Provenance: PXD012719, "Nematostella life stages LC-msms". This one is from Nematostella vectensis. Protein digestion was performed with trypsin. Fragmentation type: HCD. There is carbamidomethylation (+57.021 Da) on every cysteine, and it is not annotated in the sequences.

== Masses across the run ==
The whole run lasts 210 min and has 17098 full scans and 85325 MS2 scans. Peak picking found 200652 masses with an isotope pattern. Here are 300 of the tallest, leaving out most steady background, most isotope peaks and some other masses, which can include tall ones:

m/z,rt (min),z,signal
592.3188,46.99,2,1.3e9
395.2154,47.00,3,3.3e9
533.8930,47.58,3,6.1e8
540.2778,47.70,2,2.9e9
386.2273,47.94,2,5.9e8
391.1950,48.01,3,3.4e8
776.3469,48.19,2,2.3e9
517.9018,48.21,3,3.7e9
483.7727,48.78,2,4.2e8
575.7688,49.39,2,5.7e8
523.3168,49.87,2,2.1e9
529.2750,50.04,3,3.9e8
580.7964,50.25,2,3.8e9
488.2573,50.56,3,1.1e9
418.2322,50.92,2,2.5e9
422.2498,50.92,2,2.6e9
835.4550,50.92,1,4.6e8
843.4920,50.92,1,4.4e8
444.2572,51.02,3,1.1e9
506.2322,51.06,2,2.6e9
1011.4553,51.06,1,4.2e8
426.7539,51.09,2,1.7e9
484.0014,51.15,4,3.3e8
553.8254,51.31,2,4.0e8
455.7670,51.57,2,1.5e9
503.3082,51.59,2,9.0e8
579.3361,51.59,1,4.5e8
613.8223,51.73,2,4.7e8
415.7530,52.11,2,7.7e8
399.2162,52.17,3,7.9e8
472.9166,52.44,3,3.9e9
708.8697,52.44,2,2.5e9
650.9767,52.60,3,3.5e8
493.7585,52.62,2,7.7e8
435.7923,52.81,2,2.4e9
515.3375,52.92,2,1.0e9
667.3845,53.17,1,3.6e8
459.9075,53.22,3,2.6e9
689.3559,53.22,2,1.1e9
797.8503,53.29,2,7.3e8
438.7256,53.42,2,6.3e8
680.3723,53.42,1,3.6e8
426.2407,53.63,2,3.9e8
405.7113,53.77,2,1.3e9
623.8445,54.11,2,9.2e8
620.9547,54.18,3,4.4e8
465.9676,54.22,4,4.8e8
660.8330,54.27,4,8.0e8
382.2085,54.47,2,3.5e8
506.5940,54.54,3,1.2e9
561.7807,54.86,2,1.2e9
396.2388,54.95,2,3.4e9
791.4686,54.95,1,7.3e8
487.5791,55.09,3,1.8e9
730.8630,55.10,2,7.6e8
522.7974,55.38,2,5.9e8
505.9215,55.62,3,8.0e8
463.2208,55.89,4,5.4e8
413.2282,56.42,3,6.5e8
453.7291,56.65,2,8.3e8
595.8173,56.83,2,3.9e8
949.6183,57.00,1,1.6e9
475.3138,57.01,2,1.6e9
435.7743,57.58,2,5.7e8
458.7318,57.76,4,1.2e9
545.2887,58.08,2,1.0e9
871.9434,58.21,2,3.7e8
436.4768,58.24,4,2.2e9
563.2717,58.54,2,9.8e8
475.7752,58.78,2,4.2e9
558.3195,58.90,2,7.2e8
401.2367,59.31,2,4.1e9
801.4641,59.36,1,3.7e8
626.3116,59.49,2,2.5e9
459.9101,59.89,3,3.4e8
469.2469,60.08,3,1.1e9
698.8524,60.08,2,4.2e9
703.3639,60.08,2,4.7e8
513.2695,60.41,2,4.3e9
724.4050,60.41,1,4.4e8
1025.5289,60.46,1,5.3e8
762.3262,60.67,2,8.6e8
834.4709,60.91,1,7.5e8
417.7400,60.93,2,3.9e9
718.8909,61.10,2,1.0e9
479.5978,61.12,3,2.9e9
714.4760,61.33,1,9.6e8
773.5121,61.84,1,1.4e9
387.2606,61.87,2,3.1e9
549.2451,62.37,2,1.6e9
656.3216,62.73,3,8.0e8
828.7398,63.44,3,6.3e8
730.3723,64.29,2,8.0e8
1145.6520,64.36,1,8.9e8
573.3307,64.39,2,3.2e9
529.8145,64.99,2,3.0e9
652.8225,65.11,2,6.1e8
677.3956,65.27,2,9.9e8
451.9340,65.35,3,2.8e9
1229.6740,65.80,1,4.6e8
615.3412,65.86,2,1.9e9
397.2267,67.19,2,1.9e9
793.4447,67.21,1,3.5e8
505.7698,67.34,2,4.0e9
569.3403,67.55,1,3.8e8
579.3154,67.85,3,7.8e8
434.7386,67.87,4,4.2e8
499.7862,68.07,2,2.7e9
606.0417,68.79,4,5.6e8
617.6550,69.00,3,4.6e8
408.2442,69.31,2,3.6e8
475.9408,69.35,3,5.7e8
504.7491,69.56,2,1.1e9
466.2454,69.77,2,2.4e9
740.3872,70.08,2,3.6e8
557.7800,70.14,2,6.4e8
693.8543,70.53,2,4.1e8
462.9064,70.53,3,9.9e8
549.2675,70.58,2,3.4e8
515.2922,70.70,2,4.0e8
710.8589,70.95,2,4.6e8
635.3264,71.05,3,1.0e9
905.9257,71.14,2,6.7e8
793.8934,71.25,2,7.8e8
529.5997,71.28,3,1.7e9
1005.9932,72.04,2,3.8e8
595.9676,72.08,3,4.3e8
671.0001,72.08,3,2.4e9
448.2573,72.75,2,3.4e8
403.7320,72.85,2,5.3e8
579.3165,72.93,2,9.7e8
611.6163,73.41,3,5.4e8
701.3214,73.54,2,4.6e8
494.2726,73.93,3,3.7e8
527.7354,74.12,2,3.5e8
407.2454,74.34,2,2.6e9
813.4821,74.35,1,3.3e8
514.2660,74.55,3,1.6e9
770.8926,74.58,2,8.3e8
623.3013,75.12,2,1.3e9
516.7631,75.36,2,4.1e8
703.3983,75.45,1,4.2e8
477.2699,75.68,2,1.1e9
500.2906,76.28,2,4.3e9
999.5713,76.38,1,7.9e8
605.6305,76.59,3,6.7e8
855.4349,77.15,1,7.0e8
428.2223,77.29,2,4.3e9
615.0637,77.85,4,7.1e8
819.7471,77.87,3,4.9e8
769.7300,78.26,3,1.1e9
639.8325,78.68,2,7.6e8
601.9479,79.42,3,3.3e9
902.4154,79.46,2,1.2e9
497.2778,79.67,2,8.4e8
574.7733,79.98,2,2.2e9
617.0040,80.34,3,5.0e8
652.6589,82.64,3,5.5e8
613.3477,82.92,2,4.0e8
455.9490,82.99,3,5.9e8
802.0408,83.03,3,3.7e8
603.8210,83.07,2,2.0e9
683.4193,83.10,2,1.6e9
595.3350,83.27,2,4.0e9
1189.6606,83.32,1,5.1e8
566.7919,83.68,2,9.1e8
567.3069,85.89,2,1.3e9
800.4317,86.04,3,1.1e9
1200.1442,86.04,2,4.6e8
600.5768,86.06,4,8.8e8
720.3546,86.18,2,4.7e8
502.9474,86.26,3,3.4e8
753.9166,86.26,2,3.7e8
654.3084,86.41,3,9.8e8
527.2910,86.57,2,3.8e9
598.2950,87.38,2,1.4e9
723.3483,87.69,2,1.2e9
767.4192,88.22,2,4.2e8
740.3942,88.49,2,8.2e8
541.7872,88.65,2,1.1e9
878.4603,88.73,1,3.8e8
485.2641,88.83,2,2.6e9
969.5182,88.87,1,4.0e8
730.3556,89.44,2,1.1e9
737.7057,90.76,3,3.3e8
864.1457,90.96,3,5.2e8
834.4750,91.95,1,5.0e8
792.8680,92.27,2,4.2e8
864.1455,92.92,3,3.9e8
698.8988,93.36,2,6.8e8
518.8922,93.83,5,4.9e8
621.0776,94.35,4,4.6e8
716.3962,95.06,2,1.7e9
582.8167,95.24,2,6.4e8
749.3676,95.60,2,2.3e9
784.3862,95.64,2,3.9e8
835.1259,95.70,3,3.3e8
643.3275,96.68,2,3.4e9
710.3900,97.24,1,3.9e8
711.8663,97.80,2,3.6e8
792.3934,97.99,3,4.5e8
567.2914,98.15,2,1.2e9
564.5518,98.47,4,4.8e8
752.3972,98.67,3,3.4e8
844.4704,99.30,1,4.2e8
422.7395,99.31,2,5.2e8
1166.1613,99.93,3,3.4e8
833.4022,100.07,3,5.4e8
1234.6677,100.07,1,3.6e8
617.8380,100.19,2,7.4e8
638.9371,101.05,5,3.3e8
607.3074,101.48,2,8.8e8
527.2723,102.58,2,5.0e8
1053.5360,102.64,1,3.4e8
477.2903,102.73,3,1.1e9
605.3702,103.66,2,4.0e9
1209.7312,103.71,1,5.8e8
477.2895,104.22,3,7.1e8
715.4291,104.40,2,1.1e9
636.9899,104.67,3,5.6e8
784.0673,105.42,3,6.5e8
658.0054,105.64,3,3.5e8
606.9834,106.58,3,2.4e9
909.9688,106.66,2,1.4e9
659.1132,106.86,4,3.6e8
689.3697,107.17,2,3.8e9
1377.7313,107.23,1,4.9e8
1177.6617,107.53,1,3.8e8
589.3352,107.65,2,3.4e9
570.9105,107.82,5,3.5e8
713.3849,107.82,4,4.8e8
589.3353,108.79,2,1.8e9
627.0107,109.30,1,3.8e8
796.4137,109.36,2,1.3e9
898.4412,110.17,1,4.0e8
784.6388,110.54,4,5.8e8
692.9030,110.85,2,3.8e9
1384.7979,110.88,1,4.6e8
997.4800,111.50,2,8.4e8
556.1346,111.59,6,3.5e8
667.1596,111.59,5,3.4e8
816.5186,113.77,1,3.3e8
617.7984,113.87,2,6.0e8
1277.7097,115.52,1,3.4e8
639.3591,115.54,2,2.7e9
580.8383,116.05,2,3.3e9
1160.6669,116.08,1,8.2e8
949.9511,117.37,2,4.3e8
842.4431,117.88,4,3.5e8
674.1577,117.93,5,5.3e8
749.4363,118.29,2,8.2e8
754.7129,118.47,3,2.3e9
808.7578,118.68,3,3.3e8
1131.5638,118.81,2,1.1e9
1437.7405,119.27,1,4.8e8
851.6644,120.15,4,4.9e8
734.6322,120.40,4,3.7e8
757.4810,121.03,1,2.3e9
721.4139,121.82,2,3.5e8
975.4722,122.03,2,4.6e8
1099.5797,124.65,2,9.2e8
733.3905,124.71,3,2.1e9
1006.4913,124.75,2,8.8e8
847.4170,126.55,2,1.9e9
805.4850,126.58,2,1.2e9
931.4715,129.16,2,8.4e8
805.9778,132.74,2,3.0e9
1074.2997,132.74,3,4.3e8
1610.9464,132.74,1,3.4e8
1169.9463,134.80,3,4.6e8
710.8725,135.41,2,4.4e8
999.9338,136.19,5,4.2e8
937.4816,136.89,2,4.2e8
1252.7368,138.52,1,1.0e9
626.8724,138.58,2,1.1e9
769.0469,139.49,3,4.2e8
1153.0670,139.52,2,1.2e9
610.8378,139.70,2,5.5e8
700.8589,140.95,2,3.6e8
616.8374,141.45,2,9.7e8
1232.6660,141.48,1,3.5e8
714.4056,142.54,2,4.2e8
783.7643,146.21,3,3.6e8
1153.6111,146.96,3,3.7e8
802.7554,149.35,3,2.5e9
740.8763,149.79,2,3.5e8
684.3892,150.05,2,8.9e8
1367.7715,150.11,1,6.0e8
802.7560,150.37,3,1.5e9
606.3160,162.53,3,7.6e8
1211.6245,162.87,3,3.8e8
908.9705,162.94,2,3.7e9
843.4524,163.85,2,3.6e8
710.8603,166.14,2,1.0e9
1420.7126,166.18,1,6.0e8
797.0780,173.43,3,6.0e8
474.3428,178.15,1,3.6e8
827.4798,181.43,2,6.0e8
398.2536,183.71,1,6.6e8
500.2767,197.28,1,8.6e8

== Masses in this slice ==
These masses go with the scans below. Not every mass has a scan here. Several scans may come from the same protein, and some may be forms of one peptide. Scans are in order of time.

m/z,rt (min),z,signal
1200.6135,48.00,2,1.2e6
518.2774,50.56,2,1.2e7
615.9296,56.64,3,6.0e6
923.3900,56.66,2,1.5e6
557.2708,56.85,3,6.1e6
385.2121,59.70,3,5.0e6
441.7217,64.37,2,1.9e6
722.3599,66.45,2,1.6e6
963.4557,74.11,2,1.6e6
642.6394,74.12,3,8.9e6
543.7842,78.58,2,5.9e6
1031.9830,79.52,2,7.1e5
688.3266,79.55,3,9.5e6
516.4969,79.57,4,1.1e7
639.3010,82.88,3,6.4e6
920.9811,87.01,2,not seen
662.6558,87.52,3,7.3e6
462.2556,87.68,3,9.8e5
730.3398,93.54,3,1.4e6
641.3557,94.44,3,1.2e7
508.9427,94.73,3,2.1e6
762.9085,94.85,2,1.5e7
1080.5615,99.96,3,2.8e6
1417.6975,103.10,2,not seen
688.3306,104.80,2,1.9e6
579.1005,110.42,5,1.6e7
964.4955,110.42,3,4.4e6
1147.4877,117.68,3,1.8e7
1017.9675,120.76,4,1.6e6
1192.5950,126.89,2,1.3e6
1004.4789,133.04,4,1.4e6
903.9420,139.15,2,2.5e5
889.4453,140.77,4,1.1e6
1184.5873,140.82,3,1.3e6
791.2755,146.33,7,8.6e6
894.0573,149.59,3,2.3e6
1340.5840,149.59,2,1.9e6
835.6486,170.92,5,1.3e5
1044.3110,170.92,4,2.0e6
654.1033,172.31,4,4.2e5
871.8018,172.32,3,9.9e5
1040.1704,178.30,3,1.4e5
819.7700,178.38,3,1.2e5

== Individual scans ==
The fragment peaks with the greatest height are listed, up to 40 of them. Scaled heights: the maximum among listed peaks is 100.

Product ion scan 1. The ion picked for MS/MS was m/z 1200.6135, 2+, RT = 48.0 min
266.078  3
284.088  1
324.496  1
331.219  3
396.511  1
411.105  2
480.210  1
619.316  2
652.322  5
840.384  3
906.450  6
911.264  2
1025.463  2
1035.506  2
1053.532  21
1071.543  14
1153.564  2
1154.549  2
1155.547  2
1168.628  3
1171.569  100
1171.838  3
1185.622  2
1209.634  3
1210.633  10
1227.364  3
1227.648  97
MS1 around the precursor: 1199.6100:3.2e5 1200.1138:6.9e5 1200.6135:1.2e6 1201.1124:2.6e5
Candidate: unknown

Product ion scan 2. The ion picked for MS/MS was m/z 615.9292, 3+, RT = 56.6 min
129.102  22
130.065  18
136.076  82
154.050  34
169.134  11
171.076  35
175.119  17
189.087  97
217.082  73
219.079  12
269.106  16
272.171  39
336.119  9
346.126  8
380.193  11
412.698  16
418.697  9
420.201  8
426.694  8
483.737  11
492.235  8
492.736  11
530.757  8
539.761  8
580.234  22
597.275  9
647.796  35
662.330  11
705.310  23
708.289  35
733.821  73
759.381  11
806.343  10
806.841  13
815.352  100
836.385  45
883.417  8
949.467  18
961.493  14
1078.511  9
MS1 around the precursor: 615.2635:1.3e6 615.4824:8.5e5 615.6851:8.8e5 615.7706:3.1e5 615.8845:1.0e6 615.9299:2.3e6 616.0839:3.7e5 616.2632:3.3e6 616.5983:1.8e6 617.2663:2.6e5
Candidate: SEYGDTDEIKQCMNR
ID confidence: 99%
Protein: methylmalonyl-CoA mutase (NEMVEDRAFT_v1g238314, A7RHJ6)
Ions assigned: y1 = 175.119, y3 = 420.201, y4 = 580.234, y5 = 708.289, y6 = 836.385, y6++ = 418.697, y7 = 949.467, y8 = 1078.511, y8++ = 539.761, y9++ = 597.275, y10++ = 647.796, y11++ = 705.310, y12++ = 733.821, y13++ = 815.352, b2 = 217.082, y8-H2O++ = 530.757, y13-H2O++ = 806.343, y13-NH3++ = 806.841, a2 = 189.087, int(YGD) = 336.119, int(TDE) = 346.126, imm Y = 136.076

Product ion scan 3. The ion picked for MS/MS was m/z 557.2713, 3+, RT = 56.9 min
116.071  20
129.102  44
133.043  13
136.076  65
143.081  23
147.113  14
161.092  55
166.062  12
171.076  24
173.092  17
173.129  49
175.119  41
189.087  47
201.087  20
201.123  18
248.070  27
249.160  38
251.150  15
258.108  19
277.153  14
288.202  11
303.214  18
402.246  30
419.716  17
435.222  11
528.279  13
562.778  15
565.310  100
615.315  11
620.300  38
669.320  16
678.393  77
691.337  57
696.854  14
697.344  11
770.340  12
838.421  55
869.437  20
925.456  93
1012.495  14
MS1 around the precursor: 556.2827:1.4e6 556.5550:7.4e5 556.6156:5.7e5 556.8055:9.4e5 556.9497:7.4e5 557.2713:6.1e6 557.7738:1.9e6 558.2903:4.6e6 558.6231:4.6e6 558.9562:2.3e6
Candidate: unknown

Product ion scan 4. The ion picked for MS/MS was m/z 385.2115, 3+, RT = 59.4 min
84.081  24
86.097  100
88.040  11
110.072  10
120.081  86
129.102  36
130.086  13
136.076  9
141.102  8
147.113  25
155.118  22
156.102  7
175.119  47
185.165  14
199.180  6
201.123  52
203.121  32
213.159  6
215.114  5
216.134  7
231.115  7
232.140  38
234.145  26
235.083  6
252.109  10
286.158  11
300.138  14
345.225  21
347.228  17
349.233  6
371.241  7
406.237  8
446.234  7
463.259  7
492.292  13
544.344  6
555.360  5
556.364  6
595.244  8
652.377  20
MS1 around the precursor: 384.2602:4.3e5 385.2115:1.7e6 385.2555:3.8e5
Candidate: FDKGVNFIGR picked at isotope +1
ID confidence: 80%
Alternative assignments: none of these - 20%
Protein: Dimethylglycine dehydrogenase, mitochondrial (NEMVEDRAFT_v1g243380, A7S7H8), if the peptide is right
Ions assigned: y1 = 175.119, y2 = 232.140, y3 = 345.225, y4 = 492.292, y2-NH3 = 215.114, imm K-NH3 = 84.081, imm L/I = 86.097, imm D = 88.040, imm F = 120.081

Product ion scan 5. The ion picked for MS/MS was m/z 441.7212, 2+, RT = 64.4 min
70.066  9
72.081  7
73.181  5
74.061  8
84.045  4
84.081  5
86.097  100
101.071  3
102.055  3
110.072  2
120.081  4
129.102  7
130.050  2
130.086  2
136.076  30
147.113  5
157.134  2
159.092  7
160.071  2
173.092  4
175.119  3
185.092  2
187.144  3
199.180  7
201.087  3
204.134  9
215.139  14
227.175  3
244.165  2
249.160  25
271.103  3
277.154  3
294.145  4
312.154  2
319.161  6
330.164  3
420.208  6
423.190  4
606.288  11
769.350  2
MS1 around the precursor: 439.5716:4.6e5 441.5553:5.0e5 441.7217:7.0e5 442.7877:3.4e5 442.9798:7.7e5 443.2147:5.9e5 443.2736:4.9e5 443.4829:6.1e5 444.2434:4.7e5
Candidate: LYWTDGK
ID confidence: 99%
Protein: EGF-like domain-containing protein (NEMVEDRAFT_v1g61732, A7RIK9)
Ions assigned: y1 = 147.113, y2 = 204.134, y3 = 319.161, y4 = 420.208, y5 = 606.288, y6 = 769.350, b2 = 277.154, y1-H2O = 129.102, y1-NH3 = 130.086, a2 = 249.160, imm T = 74.061, imm K-NH3 = 84.081, imm L/I = 86.097, imm Y = 136.076, imm W = 159.092

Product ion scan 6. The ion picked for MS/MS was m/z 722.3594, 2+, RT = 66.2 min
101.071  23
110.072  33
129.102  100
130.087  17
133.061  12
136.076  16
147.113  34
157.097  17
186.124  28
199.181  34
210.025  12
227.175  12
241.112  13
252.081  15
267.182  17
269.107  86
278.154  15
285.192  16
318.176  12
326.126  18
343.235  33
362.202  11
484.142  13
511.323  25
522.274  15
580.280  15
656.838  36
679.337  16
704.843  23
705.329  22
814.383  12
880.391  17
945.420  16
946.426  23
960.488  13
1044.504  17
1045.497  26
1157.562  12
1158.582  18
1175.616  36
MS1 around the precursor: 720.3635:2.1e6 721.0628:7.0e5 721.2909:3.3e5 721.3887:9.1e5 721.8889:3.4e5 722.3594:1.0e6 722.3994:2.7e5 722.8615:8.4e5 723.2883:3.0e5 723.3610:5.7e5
Candidate: MHGAEIYMPAPVK
ID confidence: 99%
Protein: Dimethylglycine dehydrogenase, mitochondrial (NEMVEDRAFT_v1g243380, A7S7H8)
Ions assigned: y1 = 147.113, y3 = 343.235, y5 = 511.323, y11 = 1175.616, y12++ = 656.838, b2 = 269.107, b3 = 326.126, y1-H2O = 129.102, y1-NH3 = 130.087, y11-NH3 = 1158.582, a2 = 241.112, imm H = 110.072, imm Y = 136.076

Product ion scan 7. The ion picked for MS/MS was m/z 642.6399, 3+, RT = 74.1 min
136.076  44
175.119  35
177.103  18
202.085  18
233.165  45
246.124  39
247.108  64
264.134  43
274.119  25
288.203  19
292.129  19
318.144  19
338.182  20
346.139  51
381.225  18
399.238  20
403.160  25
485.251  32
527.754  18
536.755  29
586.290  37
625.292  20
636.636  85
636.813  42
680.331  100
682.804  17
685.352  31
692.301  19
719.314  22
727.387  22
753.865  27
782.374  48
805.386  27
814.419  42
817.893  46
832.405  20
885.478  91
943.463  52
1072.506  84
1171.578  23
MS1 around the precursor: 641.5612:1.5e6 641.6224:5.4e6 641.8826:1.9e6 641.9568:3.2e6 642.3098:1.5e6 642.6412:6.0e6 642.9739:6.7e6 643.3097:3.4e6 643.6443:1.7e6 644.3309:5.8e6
Candidate: QYAGFSTVEESNKFYR
ID confidence: 99%
Protein: methylmalonyl-CoA mutase (NEMVEDRAFT_v1g238314, A7RHJ6)
Ions assigned: y1 = 175.119, y2 = 338.182, y3 = 485.251, y5 = 727.387, y6 = 814.419, y7 = 943.463, y8 = 1072.506, y8++ = 536.755, y9 = 1171.578, y9++ = 586.290, y10++ = 636.813, y11++ = 680.331, y12++ = 753.865, y13++ = 782.374, y14++ = 817.893, b2 = 292.129, y8-H2O++ = 527.754, b2-H2O = 274.119, b3-NH3 = 346.139, b4-NH3 = 403.160, a2 = 264.134, p-H2O+++ = 636.636, imm Y = 136.076

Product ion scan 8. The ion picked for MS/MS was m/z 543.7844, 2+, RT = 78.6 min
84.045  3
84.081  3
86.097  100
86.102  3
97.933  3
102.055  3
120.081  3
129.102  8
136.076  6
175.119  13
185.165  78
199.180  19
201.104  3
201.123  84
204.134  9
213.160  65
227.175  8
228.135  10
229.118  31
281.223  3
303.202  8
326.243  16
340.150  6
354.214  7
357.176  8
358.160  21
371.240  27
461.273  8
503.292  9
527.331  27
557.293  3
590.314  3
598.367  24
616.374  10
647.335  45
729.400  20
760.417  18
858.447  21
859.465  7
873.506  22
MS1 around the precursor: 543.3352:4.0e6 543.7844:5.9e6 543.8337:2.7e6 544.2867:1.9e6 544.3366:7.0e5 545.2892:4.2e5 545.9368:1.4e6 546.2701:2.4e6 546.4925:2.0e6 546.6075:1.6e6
Candidate: DIEMAGVPVR
ID confidence: 99%
Protein: Dimethylglycine dehydrogenase, mitochondrial (NEMVEDRAFT_v1g243380, A7S7H8)
Ions assigned: y1 = 175.119, y3 = 371.240, y5 = 527.331, y6 = 598.367, y8 = 858.447, b2 = 229.118, b3 = 358.160, y3-NH3 = 354.214, b3-H2O = 340.150, a2 = 201.123, int(AGV) = 228.135, imm E-H2O = 84.045, imm L/I = 86.097, imm E = 102.055

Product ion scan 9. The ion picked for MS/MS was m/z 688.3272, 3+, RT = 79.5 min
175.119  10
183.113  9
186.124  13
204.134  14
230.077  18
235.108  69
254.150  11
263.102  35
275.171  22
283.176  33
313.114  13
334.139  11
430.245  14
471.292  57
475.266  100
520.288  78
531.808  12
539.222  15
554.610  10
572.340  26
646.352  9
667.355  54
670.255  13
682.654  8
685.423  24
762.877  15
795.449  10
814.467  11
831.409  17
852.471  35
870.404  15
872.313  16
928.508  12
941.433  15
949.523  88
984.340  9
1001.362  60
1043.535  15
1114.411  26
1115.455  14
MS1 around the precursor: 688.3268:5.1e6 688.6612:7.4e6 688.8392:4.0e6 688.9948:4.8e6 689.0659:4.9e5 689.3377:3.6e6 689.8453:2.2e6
Candidate: NDTAHMSDELPGKFPFTR
ID confidence: 99%
Protein: methylmalonyl-CoA mutase (NEMVEDRAFT_v1g238314, A7RHJ6)
Ions assigned: y1 = 175.119, y4 = 520.288, y5 = 667.355, y6 = 795.449, y7 = 852.471, y8 = 949.523, y8++ = 475.266, y9++ = 531.808, y13++ = 762.877, y14++ = 831.409, b2 = 230.077, b5 = 539.222, b6 = 670.255, b8 = 872.313, b9 = 1001.362, b3-H2O = 313.114, b9-NH3 = 984.340, p-NH3+++ = 682.654, int(GK) = 186.124, int(PGK) = 283.176, int(PGKF) = 430.245

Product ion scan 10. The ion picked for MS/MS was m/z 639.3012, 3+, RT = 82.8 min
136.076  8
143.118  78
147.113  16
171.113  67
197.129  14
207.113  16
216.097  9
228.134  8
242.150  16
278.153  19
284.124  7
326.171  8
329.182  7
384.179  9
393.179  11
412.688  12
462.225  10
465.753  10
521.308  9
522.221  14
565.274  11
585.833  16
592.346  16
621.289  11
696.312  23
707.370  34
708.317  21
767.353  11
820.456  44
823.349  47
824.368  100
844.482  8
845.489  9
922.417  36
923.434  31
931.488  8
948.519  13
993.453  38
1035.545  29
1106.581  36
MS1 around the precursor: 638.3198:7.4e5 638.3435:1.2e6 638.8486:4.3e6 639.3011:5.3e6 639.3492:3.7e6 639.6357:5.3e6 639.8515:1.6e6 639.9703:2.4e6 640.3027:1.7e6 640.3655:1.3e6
Candidate: VHGDVGMAGVAVDSVEDMK
ID confidence: 99%
Protein: methylmalonyl-CoA mutase (NEMVEDRAFT_v1g238314, A7RHJ6)
Ions assigned: y1 = 147.113, y2 = 278.153, y3 = 393.179, y4 = 522.221, y5 = 621.289, y6 = 708.317, y7 = 823.349, y8 = 922.417, y9 = 993.453, b6 = 565.274, b7 = 696.312, b8 = 767.353, b8++ = 384.179, b9 = 824.368, b9++ = 412.688, b10 = 923.434, b10++ = 462.225, int(VA-CO) = 143.118, int(VA) = 171.113, int(AGV) = 228.134

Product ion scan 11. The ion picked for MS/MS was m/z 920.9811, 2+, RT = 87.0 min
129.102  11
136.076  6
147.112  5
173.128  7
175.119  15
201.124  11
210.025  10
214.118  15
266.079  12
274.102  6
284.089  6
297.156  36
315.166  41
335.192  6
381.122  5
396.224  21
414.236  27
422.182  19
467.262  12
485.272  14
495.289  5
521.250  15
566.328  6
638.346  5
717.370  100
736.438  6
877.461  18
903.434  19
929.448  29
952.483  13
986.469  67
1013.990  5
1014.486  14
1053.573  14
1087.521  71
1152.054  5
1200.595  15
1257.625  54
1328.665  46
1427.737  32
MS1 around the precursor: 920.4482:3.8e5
Candidate: VNTVVAGLTGPDPVVCSR
ID confidence: 99%
Protein: DJ-1/PfpI domain-containing protein (NEMVEDRAFT_v1g190290, A7SJ12)
Ions assigned: y1 = 175.119, y3 = 422.182, y4 = 521.250, y6 = 717.370, y8 = 929.448, y9 = 986.469, y10 = 1087.521, y11 = 1200.595, y12 = 1257.625, y13 = 1328.665, y14 = 1427.737, b2 = 214.118, b3 = 315.166, b4 = 414.236, b3-H2O = 297.156, b4-H2O = 396.224, b5-H2O = 495.289, b6-H2O = 566.328, b8-H2O = 736.438, int(TV-CO) = 173.128, int(TV) = 201.124

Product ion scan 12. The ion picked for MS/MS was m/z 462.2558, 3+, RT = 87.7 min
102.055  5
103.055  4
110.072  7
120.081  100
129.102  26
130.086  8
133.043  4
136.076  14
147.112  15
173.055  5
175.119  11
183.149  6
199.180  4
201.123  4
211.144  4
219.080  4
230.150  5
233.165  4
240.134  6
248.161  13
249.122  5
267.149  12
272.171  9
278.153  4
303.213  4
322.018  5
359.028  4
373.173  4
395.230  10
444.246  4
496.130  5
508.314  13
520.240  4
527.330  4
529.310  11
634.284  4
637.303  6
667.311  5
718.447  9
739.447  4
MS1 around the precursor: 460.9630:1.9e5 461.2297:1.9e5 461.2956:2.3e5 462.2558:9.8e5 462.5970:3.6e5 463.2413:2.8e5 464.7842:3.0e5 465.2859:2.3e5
Candidate: FFEKDPLLFTK
ID confidence: 99%
Protein: Uncharacterized protein (NEMVEDRAFT_v1g243536, A7S8C5)
Ions assigned: y1 = 147.112, y2 = 248.161, y3 = 395.230, y4 = 508.314, y6 = 718.447, b5 = 667.311, y1-H2O = 129.102, y1-NH3 = 130.086, y2-H2O = 230.150, a2 = 267.149, int(PL-CO) = 183.149, int(PL) = 211.144, int(FT) = 249.122, int(EKD) = 373.173, int(FEKD) = 520.240, imm E = 102.055, imm F = 120.081

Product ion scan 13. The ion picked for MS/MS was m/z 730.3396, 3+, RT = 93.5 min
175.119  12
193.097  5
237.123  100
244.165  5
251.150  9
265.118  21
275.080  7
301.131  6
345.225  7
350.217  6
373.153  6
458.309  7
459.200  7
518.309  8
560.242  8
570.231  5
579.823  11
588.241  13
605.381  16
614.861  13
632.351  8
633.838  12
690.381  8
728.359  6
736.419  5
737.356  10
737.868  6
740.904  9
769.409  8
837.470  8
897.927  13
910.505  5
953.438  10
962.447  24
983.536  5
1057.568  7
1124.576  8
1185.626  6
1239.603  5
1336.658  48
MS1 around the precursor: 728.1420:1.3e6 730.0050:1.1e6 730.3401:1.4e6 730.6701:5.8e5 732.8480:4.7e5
Candidate: TYESAYHPDTGETMFILGR picked at isotope +1
ID confidence: 99%
Protein: Sidoreflexin (NEMVEDRAFT_v1g238491, A7RIC2)
Ions assigned: y1 = 175.119, y3 = 345.225, y4 = 458.309, y5 = 605.381, y6 = 736.419, y7 = 837.470, y10 = 1124.576, y11 = 1239.603, y12 = 1336.658, y13++ = 737.356, y16++ = 897.927, y17++ = 962.447, b2 = 265.118, y13-H2O++ = 728.359, y17-H2O++ = 953.438, a2 = 237.123, int(YH) = 301.131, int(SAYH) = 459.200

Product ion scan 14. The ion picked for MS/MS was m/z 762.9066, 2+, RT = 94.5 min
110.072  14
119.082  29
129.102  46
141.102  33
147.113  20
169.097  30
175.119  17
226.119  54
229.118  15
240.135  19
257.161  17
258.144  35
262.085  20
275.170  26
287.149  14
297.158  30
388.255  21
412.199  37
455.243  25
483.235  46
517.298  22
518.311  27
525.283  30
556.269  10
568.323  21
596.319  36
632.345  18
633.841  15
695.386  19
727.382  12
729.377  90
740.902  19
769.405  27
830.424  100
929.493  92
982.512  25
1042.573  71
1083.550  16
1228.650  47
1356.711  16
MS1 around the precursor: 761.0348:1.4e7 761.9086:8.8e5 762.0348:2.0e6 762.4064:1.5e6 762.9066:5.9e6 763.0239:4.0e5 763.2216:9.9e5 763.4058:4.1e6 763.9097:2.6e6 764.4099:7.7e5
Candidate: APQWLVTPDEIQK
ID confidence: 99%
Protein: Dimethylglycine dehydrogenase, mitochondrial (NEMVEDRAFT_v1g243380, A7S7H8)
Ions assigned: y1 = 147.113, y2 = 275.170, y3 = 388.255, y4 = 517.298, y6 = 729.377, y7 = 830.424, y8 = 929.493, y9 = 1042.573, y10 = 1228.650, y11 = 1356.711, y12++ = 727.382, b2 = 169.097, b3 = 297.158, b4 = 483.235, b5 = 596.319, b6 = 695.386, y1-H2O = 129.102, y2-H2O = 257.161, y2-NH3 = 258.144, a2 = 141.102, a4 = 455.243, a5 = 568.323, int(PQ) = 226.119, int(PQW) = 412.199, int(PQWL) = 525.283

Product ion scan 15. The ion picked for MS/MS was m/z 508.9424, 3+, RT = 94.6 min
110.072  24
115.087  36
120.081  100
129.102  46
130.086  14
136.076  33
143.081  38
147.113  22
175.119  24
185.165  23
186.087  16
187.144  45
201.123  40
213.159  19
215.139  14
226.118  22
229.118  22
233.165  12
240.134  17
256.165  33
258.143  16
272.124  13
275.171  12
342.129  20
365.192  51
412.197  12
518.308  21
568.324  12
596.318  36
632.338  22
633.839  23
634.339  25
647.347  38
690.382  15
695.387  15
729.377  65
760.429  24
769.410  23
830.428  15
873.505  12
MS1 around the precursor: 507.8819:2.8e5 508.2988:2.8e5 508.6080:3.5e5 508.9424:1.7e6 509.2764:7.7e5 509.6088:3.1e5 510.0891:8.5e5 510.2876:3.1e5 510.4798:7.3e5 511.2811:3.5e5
The same neutral mass as scan 14, at another charge and at about the same time. The peaks in common include scan 14's b5, b6, y1, y2, y6 and y7.
Candidate: APQWLVTPDEIQK
ID confidence: 90%
Protein: Dimethylglycine dehydrogenase, mitochondrial (NEMVEDRAFT_v1g243380, A7S7H8)
Ions assigned: y1 = 147.113, y2 = 275.171, y6 = 729.377, y6++ = 365.192, y7 = 830.428, b5 = 596.318, b6 = 695.387, y1-H2O = 129.102, y1-NH3 = 130.086, y2-NH3 = 258.143, a5 = 568.324, int(PDE) = 342.129, int(PQW) = 412.197

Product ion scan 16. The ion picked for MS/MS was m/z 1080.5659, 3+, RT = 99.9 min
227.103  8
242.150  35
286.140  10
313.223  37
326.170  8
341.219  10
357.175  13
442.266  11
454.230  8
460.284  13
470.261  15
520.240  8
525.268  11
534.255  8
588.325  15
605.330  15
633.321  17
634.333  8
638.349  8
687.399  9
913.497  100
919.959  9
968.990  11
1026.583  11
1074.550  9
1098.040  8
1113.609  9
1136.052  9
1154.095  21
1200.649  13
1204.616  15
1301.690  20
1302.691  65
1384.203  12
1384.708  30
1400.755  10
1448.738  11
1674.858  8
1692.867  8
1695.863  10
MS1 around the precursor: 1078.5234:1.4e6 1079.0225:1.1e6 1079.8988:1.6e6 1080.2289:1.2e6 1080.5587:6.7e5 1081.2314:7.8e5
Candidate: LAGVEYPVTPIHHQYMVTSSIPEVQALEK picked at isotope +3
ID confidence: 99%
Protein: Dimethylglycine dehydrogenase, mitochondrial (NEMVEDRAFT_v1g243380, A7S7H8)
Ions assigned: y4 = 460.284, y5 = 588.325, y6 = 687.399, y8 = 913.497, y9 = 1026.583, y10 = 1113.609, y11 = 1200.649, y12 = 1301.690, y13 = 1400.755, y20++ = 1154.095, y21++ = 1204.616, y23++ = 1302.691, y24++ = 1384.203, y25++ = 1448.738, b3 = 242.150, b4 = 341.219, b5 = 470.261, b6 = 633.321, y4-H2O = 442.266, a4 = 313.223, a6 = 605.330, int(PE) = 227.103, int(GVE) = 286.140, int(PEV) = 326.170, int(EVQ) = 357.175, int(PEVQ) = 454.230, int(PEVQA) = 525.268, int(PEVQAL) = 638.349, y24++ M+1 = 1384.708

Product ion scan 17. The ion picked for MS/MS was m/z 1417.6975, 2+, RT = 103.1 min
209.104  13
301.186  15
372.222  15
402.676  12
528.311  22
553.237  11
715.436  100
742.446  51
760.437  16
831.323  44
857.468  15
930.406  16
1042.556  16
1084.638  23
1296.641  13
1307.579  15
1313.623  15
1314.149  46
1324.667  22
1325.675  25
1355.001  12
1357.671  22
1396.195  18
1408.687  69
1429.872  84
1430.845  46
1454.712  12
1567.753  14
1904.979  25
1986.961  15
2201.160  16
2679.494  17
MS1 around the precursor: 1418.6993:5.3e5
Candidate: HATEGGYDVTFENLTDKVDTLGVAGPK
ID confidence: 90%
Protein: Dimethylglycine dehydrogenase, mitochondrial (NEMVEDRAFT_v1g243380, A7S7H8)
Ions assigned: y3 = 301.186, y4 = 372.222, y6 = 528.311, y8 = 742.446, y9 = 857.468, y11 = 1084.638, y18 = 1904.979, y25++ = 1313.623, b2 = 209.104, b6 = 553.237, b8 = 831.323, b9 = 930.406, b12 = 1307.579, p-H2O++ = 1408.687

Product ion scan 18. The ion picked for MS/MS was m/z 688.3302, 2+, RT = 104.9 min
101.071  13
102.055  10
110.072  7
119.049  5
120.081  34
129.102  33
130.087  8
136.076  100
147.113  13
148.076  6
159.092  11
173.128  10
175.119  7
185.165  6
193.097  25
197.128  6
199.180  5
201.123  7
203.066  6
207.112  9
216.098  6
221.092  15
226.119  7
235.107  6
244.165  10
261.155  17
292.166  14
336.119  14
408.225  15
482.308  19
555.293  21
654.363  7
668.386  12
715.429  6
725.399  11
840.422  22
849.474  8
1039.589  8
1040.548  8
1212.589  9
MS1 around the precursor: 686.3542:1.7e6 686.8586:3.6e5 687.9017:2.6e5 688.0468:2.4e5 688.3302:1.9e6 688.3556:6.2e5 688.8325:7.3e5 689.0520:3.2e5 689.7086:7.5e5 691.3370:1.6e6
Candidate: YGDSLDAVFFNK
ID confidence: 99%
Protein: Sidoreflexin (NEMVEDRAFT_v1g238491, A7RIC2)
Ions assigned: y1 = 147.113, y2 = 261.155, y3 = 408.225, y4 = 555.293, y5 = 654.363, y6 = 725.399, y7 = 840.422, y9 = 1040.548, y11 = 1212.589, b2 = 221.092, b3 = 336.119, y1-H2O = 129.102, y1-NH3 = 130.087, a2 = 193.097, int(SL-CO) = 173.128, int(SL) = 201.123, int(DS) = 203.066, imm F = 120.081, imm Y = 136.076

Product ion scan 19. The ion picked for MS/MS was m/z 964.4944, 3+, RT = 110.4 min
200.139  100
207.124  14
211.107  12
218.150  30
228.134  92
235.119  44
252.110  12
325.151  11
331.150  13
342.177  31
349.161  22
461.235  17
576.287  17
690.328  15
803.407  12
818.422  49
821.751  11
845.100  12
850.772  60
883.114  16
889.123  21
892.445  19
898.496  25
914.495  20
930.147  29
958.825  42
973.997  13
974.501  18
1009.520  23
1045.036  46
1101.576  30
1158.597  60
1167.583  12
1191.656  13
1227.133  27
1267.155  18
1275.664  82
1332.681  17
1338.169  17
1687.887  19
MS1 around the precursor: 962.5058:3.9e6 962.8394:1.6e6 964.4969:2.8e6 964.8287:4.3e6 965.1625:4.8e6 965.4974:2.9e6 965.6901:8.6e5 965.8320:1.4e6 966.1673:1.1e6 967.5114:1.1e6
Candidate: NINPHNLAAFLNSYMHRPNILNEAK
ID confidence: 99%
Protein: Protein NDRG3 (NEMVEDRAFT_v1g247562, A7SUY2)
Ions assigned: y2 = 218.150, y4 = 461.235, y8 = 898.496, y10 = 1191.656, y16++ = 973.997, y17++ = 1009.520, y18++ = 1045.036, y19++ = 1101.576, y20++ = 1158.597, y21++ = 1227.133, y22++ = 1275.664, y22+++ = 850.772, y23++ = 1332.681, b2 = 228.134, b3 = 342.177, b5 = 576.287, b6 = 690.328, b7 = 803.407, y22-NH3++ = 1267.155, b2-NH3 = 211.107, b3-NH3 = 325.151, a2 = 200.139, p-NH3+++ = 958.825, int(PH-CO) = 207.124, int(PH) = 235.119, int(HN) = 252.110, int(NPH) = 349.161, y16++ M+1 = 974.501

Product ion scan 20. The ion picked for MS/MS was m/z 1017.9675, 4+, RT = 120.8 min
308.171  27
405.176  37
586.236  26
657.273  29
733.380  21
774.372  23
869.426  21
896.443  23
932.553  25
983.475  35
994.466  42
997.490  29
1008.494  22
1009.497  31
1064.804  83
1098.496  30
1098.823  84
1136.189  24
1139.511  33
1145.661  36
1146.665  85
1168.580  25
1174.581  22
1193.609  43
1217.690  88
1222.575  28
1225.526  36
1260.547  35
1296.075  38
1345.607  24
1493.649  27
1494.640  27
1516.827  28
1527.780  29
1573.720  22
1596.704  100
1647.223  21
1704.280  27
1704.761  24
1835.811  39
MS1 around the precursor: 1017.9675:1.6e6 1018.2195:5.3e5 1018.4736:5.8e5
Candidate: FQETGVITPEEFVAAGDHLVHHCPTWQWSMGEESR picked at isotope +1
ID confidence: 60%
Alternative assignments: none of these - 40%
Protein: Ubiquitin-like-conjugating enzyme ATG3 (NEMVEDRAFT_v1g92892, A7RTE4), if the peptide is right
Ions assigned: y12 = 1493.649, y21++ = 1260.547, y22++ = 1296.075, y23++ = 1345.607, y27++ = 1596.704, y27+++ = 1064.804, y28++ = 1647.223, y28+++ = 1098.496, y29+++ = 1136.189, b3 = 405.176, y28+++ M+1 = 1098.823, y12 M+1 = 1494.640

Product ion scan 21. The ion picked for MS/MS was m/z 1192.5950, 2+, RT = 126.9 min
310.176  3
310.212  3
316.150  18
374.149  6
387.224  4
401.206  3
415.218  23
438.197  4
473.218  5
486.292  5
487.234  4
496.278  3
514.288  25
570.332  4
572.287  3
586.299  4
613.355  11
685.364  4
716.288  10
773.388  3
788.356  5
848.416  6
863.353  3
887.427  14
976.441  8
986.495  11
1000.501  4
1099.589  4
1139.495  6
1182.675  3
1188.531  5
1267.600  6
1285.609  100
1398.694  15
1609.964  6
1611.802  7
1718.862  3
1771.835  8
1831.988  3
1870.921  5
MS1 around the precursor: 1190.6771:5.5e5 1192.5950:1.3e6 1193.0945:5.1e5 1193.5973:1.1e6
Candidate: SDIVVVCGGVIPPQDYDFLYK
ID confidence: 99%
Protein: methylmalonyl-CoA mutase (NEMVEDRAFT_v1g238314, A7RHJ6)
Ions assigned: y2 = 310.176, y4 = 570.332, y6 = 848.416, y10 = 1285.609, y11 = 1398.694, y14 = 1611.802, y15 = 1771.835, y16 = 1870.921, b3 = 316.150, b4 = 415.218, b5 = 514.288, b6 = 613.355, b7 = 773.388, b9 = 887.427, b10 = 986.495, b11 = 1099.589, y10-H2O = 1267.600, b5-H2O = 496.278, a4 = 387.224, a5 = 486.292, int(VIP) = 310.212, int(VCGG) = 374.149, int(PPQD) = 438.197, int(PPQDYD) = 716.288

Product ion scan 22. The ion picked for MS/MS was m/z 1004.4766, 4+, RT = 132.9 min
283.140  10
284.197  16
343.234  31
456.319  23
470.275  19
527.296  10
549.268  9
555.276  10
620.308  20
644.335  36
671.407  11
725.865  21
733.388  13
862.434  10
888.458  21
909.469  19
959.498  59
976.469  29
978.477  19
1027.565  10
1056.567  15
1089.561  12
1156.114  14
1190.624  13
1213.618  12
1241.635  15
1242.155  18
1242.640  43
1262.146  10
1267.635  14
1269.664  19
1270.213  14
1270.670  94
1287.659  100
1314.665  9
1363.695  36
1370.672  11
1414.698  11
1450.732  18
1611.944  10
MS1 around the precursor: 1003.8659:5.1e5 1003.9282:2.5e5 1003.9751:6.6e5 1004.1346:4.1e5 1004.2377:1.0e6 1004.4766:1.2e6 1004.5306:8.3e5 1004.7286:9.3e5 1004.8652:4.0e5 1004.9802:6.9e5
Candidate: FVIYHLDAPGQETGAENLSNDYQYPTINELADMVGK picked at isotope +2
ID confidence: 45%
Alternative assignments: FVIYHLDAPGQETGAENLSN[+0.9840]DYQYPTINELADMVGK picked at isotope +1 - 30%; FVIYHLDAPGQETGAENLSNDYQ[+0.9840]YPTINELADMVGK picked at isotope +1 - 5%; FVIYHLDAPGQETGAEN[+0.9840]LSNDYQYPTINELADMVGK picked at isotope +1 - 5%
The 1 Da shift has two readings: isotope or deamidation.
Protein: Protein NDRG3 (NEMVEDRAFT_v1g247562, A7SUY2)
Ions assigned, taking the likeliest candidate: y5 = 549.268, y6 = 620.308, y7 = 733.388, y8 = 862.434, y9 = 976.469, y10 = 1089.561, y12 = 1287.659, y12++ = 644.335, y13 = 1450.732, y13++ = 725.865, b7 = 888.458, b8 = 959.498, b11 = 1241.635, b12 = 1370.672, b18++ = 978.477, y12-H2O = 1269.664, int(PGQ) = 283.140, int(IYHL) = 527.296, int(PTINE) = 555.276, b11 M+1 = 1242.640, y12-H2O M+1 = 1270.670

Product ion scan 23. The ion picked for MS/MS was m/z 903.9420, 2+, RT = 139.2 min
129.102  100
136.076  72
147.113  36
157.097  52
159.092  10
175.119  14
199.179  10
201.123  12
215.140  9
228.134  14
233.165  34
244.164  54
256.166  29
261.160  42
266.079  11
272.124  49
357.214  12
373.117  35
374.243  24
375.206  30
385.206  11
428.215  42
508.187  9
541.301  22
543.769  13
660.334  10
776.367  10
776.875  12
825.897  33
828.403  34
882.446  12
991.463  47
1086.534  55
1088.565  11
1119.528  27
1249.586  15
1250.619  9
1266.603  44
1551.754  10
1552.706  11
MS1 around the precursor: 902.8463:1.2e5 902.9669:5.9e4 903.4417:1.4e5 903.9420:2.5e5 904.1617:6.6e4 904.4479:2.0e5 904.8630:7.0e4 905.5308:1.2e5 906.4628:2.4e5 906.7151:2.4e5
Candidate: [+43.0058]-IVGDIFQYTSQHMPK
ID confidence: 90%
Protein: methylmalonyl-CoA mutase (NEMVEDRAFT_v1g238314, A7RHJ6)
Ions assigned: y1 = 147.113, y2 = 244.164, y3 = 375.206, y7 = 828.403, y8 = 991.463, y9 = 1119.528, y10 = 1266.603, y13++ = 776.367, y14++ = 825.897, b1 = 157.097, b2 = 256.166, b4 = 428.215, b5 = 541.301, a1 = 129.102, int(IF-CO) = 233.165, int(IF) = 261.160, int(VGD) = 272.124, int(VGDI) = 385.206, imm Y = 136.076, y13++ M+1 = 776.875

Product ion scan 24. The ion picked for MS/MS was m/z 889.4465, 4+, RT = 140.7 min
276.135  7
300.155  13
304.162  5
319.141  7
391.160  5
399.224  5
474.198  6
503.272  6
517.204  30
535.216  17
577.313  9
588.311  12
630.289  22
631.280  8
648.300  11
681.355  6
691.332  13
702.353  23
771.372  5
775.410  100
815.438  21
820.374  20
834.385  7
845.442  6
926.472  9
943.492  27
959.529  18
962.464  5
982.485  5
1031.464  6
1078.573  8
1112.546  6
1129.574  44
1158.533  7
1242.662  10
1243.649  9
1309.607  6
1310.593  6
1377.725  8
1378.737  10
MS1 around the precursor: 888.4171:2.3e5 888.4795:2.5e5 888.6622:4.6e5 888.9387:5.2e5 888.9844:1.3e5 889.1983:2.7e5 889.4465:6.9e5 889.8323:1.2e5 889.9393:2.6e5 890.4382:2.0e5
Candidate: TTIEAMAAVFGGTQSLHTNSFDEALALPTPFSAR picked at isotope +3
ID confidence: 55%
Alternative assignments: none of these - 45%
Protein: methylmalonyl-CoA mutase (NEMVEDRAFT_v1g238314, A7RHJ6), if the peptide is right
Ions assigned: y5 = 577.313, y7 = 775.410, y9 = 959.529, b8-H2O = 771.372

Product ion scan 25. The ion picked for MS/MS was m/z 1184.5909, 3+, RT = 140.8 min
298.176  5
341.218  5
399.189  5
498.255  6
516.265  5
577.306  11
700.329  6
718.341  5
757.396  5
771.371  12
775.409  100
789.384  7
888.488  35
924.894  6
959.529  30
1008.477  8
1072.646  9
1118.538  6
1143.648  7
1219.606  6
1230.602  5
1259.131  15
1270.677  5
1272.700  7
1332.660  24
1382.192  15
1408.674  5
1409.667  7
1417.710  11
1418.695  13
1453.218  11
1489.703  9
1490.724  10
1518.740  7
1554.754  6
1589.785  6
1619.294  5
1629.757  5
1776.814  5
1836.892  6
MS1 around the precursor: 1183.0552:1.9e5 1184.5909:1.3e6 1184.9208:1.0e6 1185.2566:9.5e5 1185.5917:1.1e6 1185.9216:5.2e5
Candidate: TTIEAMAAVFGGTQSLHTNSFDEALALPTPFSAR
ID confidence: 90%
Protein: methylmalonyl-CoA mutase (NEMVEDRAFT_v1g238314, A7RHJ6)
Ions assigned: y5 = 577.306, y7 = 775.409, y8 = 888.488, y9 = 959.529, y11 = 1143.648, y12 = 1272.700, y17 = 1836.892, y23++ = 1230.602, y24++ = 1259.131, y26++ = 1382.192, y27++ = 1417.710, y28++ = 1453.218, y29++ = 1518.740, b5 = 516.265, b7 = 718.341, b8 = 789.384, b26++ = 1332.660, y7-H2O = 757.396, b3-H2O = 298.176, b5-H2O = 498.255, b7-H2O = 700.329, b8-H2O = 771.371

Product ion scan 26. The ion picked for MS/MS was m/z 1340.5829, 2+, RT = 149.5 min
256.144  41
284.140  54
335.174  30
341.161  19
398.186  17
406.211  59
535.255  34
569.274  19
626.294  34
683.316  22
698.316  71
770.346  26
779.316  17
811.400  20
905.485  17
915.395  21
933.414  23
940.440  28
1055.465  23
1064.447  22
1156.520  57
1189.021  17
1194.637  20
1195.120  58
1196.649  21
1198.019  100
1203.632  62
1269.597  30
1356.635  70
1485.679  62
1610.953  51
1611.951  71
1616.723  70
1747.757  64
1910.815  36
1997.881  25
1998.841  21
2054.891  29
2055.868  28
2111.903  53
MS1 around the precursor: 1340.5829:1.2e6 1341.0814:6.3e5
Candidate: VADPWGGSYMMESLTDEIYEAGMK
ID confidence: 99%
Protein: methylmalonyl-CoA mutase (NEMVEDRAFT_v1g238314, A7RHJ6)
Ions assigned: y3 = 335.174, y4 = 406.211, y5 = 535.255, y6 = 698.316, y7 = 811.400, y8 = 940.440, y9 = 1055.465, y10 = 1156.520, y11 = 1269.597, y12 = 1356.635, y13 = 1485.679, y14 = 1616.723, y15 = 1747.757, y16 = 1910.815, y17 = 1997.881, y18 = 2054.891, y19 = 2111.903, y21++ = 1198.019, b5 = 569.274, b6 = 626.294, b7 = 683.316, b8 = 770.346, b9 = 933.414, b10 = 1064.447, y21-H2O++ = 1189.021, b9-H2O = 915.395, int(PW-CO) = 256.144, int(PW) = 284.140, int(PWG) = 341.161

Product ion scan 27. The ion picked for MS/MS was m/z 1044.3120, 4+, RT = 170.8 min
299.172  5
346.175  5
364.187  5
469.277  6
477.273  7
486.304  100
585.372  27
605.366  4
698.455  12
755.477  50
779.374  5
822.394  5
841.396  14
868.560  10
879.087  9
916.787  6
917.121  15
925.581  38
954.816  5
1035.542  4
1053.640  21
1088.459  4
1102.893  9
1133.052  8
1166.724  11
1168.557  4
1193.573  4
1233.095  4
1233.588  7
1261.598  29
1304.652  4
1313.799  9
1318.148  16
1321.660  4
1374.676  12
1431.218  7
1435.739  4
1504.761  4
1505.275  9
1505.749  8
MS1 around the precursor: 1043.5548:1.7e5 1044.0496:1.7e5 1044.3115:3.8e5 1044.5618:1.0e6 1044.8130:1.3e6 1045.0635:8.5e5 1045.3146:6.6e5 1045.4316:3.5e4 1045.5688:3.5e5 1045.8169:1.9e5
Candidate: YSILKPDCGTSVLEEKPDTMAEGLLLFIQGLGLVPTLR
ID confidence: 99%
Protein: Protein NDRG3 (NEMVEDRAFT_v1g247562, A7SUY2)
Ions assigned: y4 = 486.304, y5 = 585.372, y6 = 698.455, y7 = 755.477, y8 = 868.560, y9 = 925.581, y10 = 1053.640, y11 = 1166.724, y12 = 1313.799, b3 = 364.187, b4 = 477.273, b5 = 605.366, b12 = 1321.660, b20++ = 1133.052, b21++ = 1168.557, b21+++ = 779.374, b22++ = 1233.095, b22+++ = 822.394, b23++ = 1261.598, b23+++ = 841.396, b24++ = 1318.148, b24+++ = 879.087, b25++ = 1374.676, b25+++ = 916.787, b26++ = 1431.218, b27++ = 1504.761, b30+++ = 1102.893, y4-NH3 = 469.277, b3-H2O = 346.175, int(IQG) = 299.172, b25+++ M+1 = 917.121, b22++ M+1 = 1233.588, b27++ M+1 = 1505.275

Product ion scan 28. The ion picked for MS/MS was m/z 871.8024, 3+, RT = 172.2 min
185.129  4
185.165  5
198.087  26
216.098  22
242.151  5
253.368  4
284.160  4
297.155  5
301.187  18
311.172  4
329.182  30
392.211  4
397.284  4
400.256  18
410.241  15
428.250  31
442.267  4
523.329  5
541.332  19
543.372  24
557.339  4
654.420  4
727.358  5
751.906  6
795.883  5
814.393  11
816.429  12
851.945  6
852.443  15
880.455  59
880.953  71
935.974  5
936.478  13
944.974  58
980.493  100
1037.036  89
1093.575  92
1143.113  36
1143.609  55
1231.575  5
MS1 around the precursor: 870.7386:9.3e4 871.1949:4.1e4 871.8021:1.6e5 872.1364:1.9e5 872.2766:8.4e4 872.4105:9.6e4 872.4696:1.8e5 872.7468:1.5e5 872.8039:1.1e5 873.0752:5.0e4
Candidate: GSALVILAEGAEEMEAVITADVLRR
ID confidence: 99%
Protein: DJ-1/PfpI domain-containing protein (NEMVEDRAFT_v1g190290, A7SJ12)
Ions assigned: y4 = 543.372, y10++ = 557.339, y13++ = 751.906, y14++ = 816.429, y15++ = 851.945, y16++ = 880.455, y17++ = 944.974, y18++ = 980.493, y19++ = 1037.036, y20++ = 1093.575, y21++ = 1143.113, b3 = 216.098, b4 = 329.182, b5 = 428.250, b6 = 541.332, b7 = 654.420, y17-H2O++ = 935.974, b3-H2O = 198.087, b4-H2O = 311.172, b5-H2O = 410.241, b6-H2O = 523.329, a4 = 301.187, a5 = 400.256, int(AL) = 185.129, int(ALVI) = 397.284, y16++ M+1 = 880.953, y21++ M+1 = 1143.609

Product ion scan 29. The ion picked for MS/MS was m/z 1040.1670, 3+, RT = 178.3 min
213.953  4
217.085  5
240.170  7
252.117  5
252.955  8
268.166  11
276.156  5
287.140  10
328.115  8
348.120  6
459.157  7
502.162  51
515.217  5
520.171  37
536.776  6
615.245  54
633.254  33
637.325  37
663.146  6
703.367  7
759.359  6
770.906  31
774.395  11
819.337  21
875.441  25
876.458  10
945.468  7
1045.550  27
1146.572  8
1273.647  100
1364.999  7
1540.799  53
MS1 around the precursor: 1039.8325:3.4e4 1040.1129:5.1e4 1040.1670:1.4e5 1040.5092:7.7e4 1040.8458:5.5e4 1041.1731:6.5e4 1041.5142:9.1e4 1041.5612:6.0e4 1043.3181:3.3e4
Candidate: none found

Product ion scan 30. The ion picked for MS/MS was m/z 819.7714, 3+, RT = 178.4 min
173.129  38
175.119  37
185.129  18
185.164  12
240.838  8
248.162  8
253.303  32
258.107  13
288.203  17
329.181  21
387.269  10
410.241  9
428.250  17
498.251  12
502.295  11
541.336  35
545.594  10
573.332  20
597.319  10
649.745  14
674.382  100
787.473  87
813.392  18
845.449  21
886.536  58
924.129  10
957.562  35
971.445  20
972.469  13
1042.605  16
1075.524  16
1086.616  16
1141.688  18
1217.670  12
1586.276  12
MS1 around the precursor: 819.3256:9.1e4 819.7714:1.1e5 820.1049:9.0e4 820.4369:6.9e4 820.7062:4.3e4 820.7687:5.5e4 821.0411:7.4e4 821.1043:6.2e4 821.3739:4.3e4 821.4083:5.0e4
Relative to scan 28, the neutral mass is about 156.09 Da lighter. The peaks in common include that scan's b4, b5 and b6. Shifted by that mass: scan 28's y4 to 387.269 (y3 here).
Candidate: GSALVILAEGAEEMEAVITADVLR
ID confidence: 99%
Protein: DJ-1/PfpI domain-containing protein (NEMVEDRAFT_v1g190290, A7SJ12)
Ions assigned: y1 = 175.119, y2 = 288.203, y3 = 387.269, y4 = 502.295, y5 = 573.332, y6 = 674.382, y7 = 787.473, y8 = 886.536, y9 = 957.562, y10 = 1086.616, y11 = 1217.670, b4 = 329.181, b5 = 428.250, b6 = 541.336, b5-H2O = 410.241, int(AL) = 185.129, int(AEG) = 258.107

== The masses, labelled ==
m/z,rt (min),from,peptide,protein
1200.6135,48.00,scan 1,no label,-
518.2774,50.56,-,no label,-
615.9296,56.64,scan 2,SEYGDTDEIKQCMNR,methylmalonyl-CoA mutase (A7RHJ6)
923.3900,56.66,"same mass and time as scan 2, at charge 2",SEYGDTDEIKQCMNR,methylmalonyl-CoA mutase (A7RHJ6)
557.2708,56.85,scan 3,no label,-
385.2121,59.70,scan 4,FDKGVNFIGR picked at isotope +1 (uncertain),"Dimethylglycine dehydrogenase, mitochondrial (A7S7H8), if the peptide is right"
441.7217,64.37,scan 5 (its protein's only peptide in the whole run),LYWTDGK,EGF-like domain-containing protein (A7RIK9) (rests on one peptide)
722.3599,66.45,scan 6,MHGAEIYMPAPVK,"Dimethylglycine dehydrogenase, mitochondrial (A7S7H8)"
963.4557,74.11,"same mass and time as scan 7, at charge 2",QYAGFSTVEESNKFYR,methylmalonyl-CoA mutase (A7RHJ6)
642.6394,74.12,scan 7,QYAGFSTVEESNKFYR,methylmalonyl-CoA mutase (A7RHJ6)
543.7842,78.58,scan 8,DIEMAGVPVR,"Dimethylglycine dehydrogenase, mitochondrial (A7S7H8)"
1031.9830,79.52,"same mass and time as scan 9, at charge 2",NDTAHMSDELPGKFPFTR,methylmalonyl-CoA mutase (A7RHJ6)
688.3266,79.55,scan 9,NDTAHMSDELPGKFPFTR,methylmalonyl-CoA mutase (A7RHJ6)
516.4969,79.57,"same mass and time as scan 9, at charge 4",NDTAHMSDELPGKFPFTR,methylmalonyl-CoA mutase (A7RHJ6)
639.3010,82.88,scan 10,VHGDVGMAGVAVDSVEDMK,methylmalonyl-CoA mutase (A7RHJ6)
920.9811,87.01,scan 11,VNTVVAGLTGPDPVVCSR,DJ-1/PfpI domain-containing protein (A7SJ12)
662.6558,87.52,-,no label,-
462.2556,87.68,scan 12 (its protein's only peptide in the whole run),FFEKDPLLFTK,Uncharacterized protein (A7S8C5) (rests on one peptide)
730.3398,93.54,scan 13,TYESAYHPDTGETMFILGR picked at isotope +1,Sidoreflexin (A7RIC2)
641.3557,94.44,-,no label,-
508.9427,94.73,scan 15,APQWLVTPDEIQK,"Dimethylglycine dehydrogenase, mitochondrial (A7S7H8)"
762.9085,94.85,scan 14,APQWLVTPDEIQK,"Dimethylglycine dehydrogenase, mitochondrial (A7S7H8)"
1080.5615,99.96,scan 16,LAGVEYPVTPIHHQYMVTSSIPEVQALEK picked at isotope +3,"Dimethylglycine dehydrogenase, mitochondrial (A7S7H8)"
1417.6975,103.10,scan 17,HATEGGYDVTFENLTDKVDTLGVAGPK,"Dimethylglycine dehydrogenase, mitochondrial (A7S7H8)"
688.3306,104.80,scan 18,YGDSLDAVFFNK,Sidoreflexin (A7RIC2)
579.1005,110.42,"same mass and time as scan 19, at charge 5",NINPHNLAAFLNSYMHRPNILNEAK,Protein NDRG3 (A7SUY2)
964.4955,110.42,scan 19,NINPHNLAAFLNSYMHRPNILNEAK,Protein NDRG3 (A7SUY2)
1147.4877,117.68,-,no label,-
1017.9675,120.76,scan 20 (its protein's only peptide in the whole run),FQETGVITPEEFVAAGDHLVHHCPTWQWSMGEESR picked at isotope +1 (uncertain),"Ubiquitin-like-conjugating enzyme ATG3 (A7RTE4), if the peptide is right (rests on one peptide)"
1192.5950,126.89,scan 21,SDIVVVCGGVIPPQDYDFLYK,methylmalonyl-CoA mutase (A7RHJ6)
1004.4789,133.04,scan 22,FVIYHLDAPGQETGAENLSNDYQYPTINELADMVGK picked at isotope +2 (uncertain),Protein NDRG3 (A7SUY2)
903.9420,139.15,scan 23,[+43.0058]-IVGDIFQYTSQHMPK,methylmalonyl-CoA mutase (A7RHJ6)
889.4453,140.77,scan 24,TTIEAMAAVFGGTQSLHTNSFDEALALPTPFSAR picked at isotope +3 (uncertain),"methylmalonyl-CoA mutase (A7RHJ6), if the peptide is right"
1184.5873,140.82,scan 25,TTIEAMAAVFGGTQSLHTNSFDEALALPTPFSAR,methylmalonyl-CoA mutase (A7RHJ6)
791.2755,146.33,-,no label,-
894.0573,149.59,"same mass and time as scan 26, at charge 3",VADPWGGSYMMESLTDEIYEAGMK,methylmalonyl-CoA mutase (A7RHJ6)
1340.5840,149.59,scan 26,VADPWGGSYMMESLTDEIYEAGMK,methylmalonyl-CoA mutase (A7RHJ6)
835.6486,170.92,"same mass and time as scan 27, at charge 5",YSILKPDCGTSVLEEKPDTMAEGLLLFIQGLGLVPTLR,Protein NDRG3 (A7SUY2)
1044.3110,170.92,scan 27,YSILKPDCGTSVLEEKPDTMAEGLLLFIQGLGLVPTLR,Protein NDRG3 (A7SUY2)
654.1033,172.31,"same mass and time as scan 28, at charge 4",GSALVILAEGAEEMEAVITADVLRR,DJ-1/PfpI domain-containing protein (A7SJ12)
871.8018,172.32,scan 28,GSALVILAEGAEEMEAVITADVLRR,DJ-1/PfpI domain-containing protein (A7SJ12)
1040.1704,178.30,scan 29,no label,-
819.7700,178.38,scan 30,GSALVILAEGAEEMEAVITADVLR,DJ-1/PfpI domain-containing protein (A7SJ12)

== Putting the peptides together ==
- Scans 2, 7, 9, 10, 21, 23, 25 and 26: 8 peptides of methylmalonyl-CoA mutase (NEMVEDRAFT_v1g238314, A7RHJ6). These scans cover residues 71-88, 104-119, 148-166, 236-250, 417-450, 468-491, 636-650 and 742-762 of its 800 residues. Scan 24 may belong here too.
- Scans 6, 8, 14, 15, 16 and 17: 5 peptides of Dimethylglycine dehydrogenase, mitochondrial (NEMVEDRAFT_v1g243380, A7S7H8). These scans cover residues 162-174, 211-223, 261-289, 612-638 and 663-672 of its 873 residues. Scan 4 may belong here too.
- Scans 11, 28 and 30: 3 peptides of DJ-1/PfpI domain-containing protein (NEMVEDRAFT_v1g190290, A7SJ12). These scans cover residues 7-31 and 34-51 of its 192 residues.
- Scans 13 and 18: 2 peptides of Sidoreflexin (NEMVEDRAFT_v1g238491, A7RIC2). These scans cover residues 76-94 and 312-323 of its 325 residues.
- Scans 19, 22 and 27: 3 peptides of Protein NDRG3 (NEMVEDRAFT_v1g247562, A7SUY2). These scans cover residues 72-107, 210-234 and 277-314 of its 336 residues.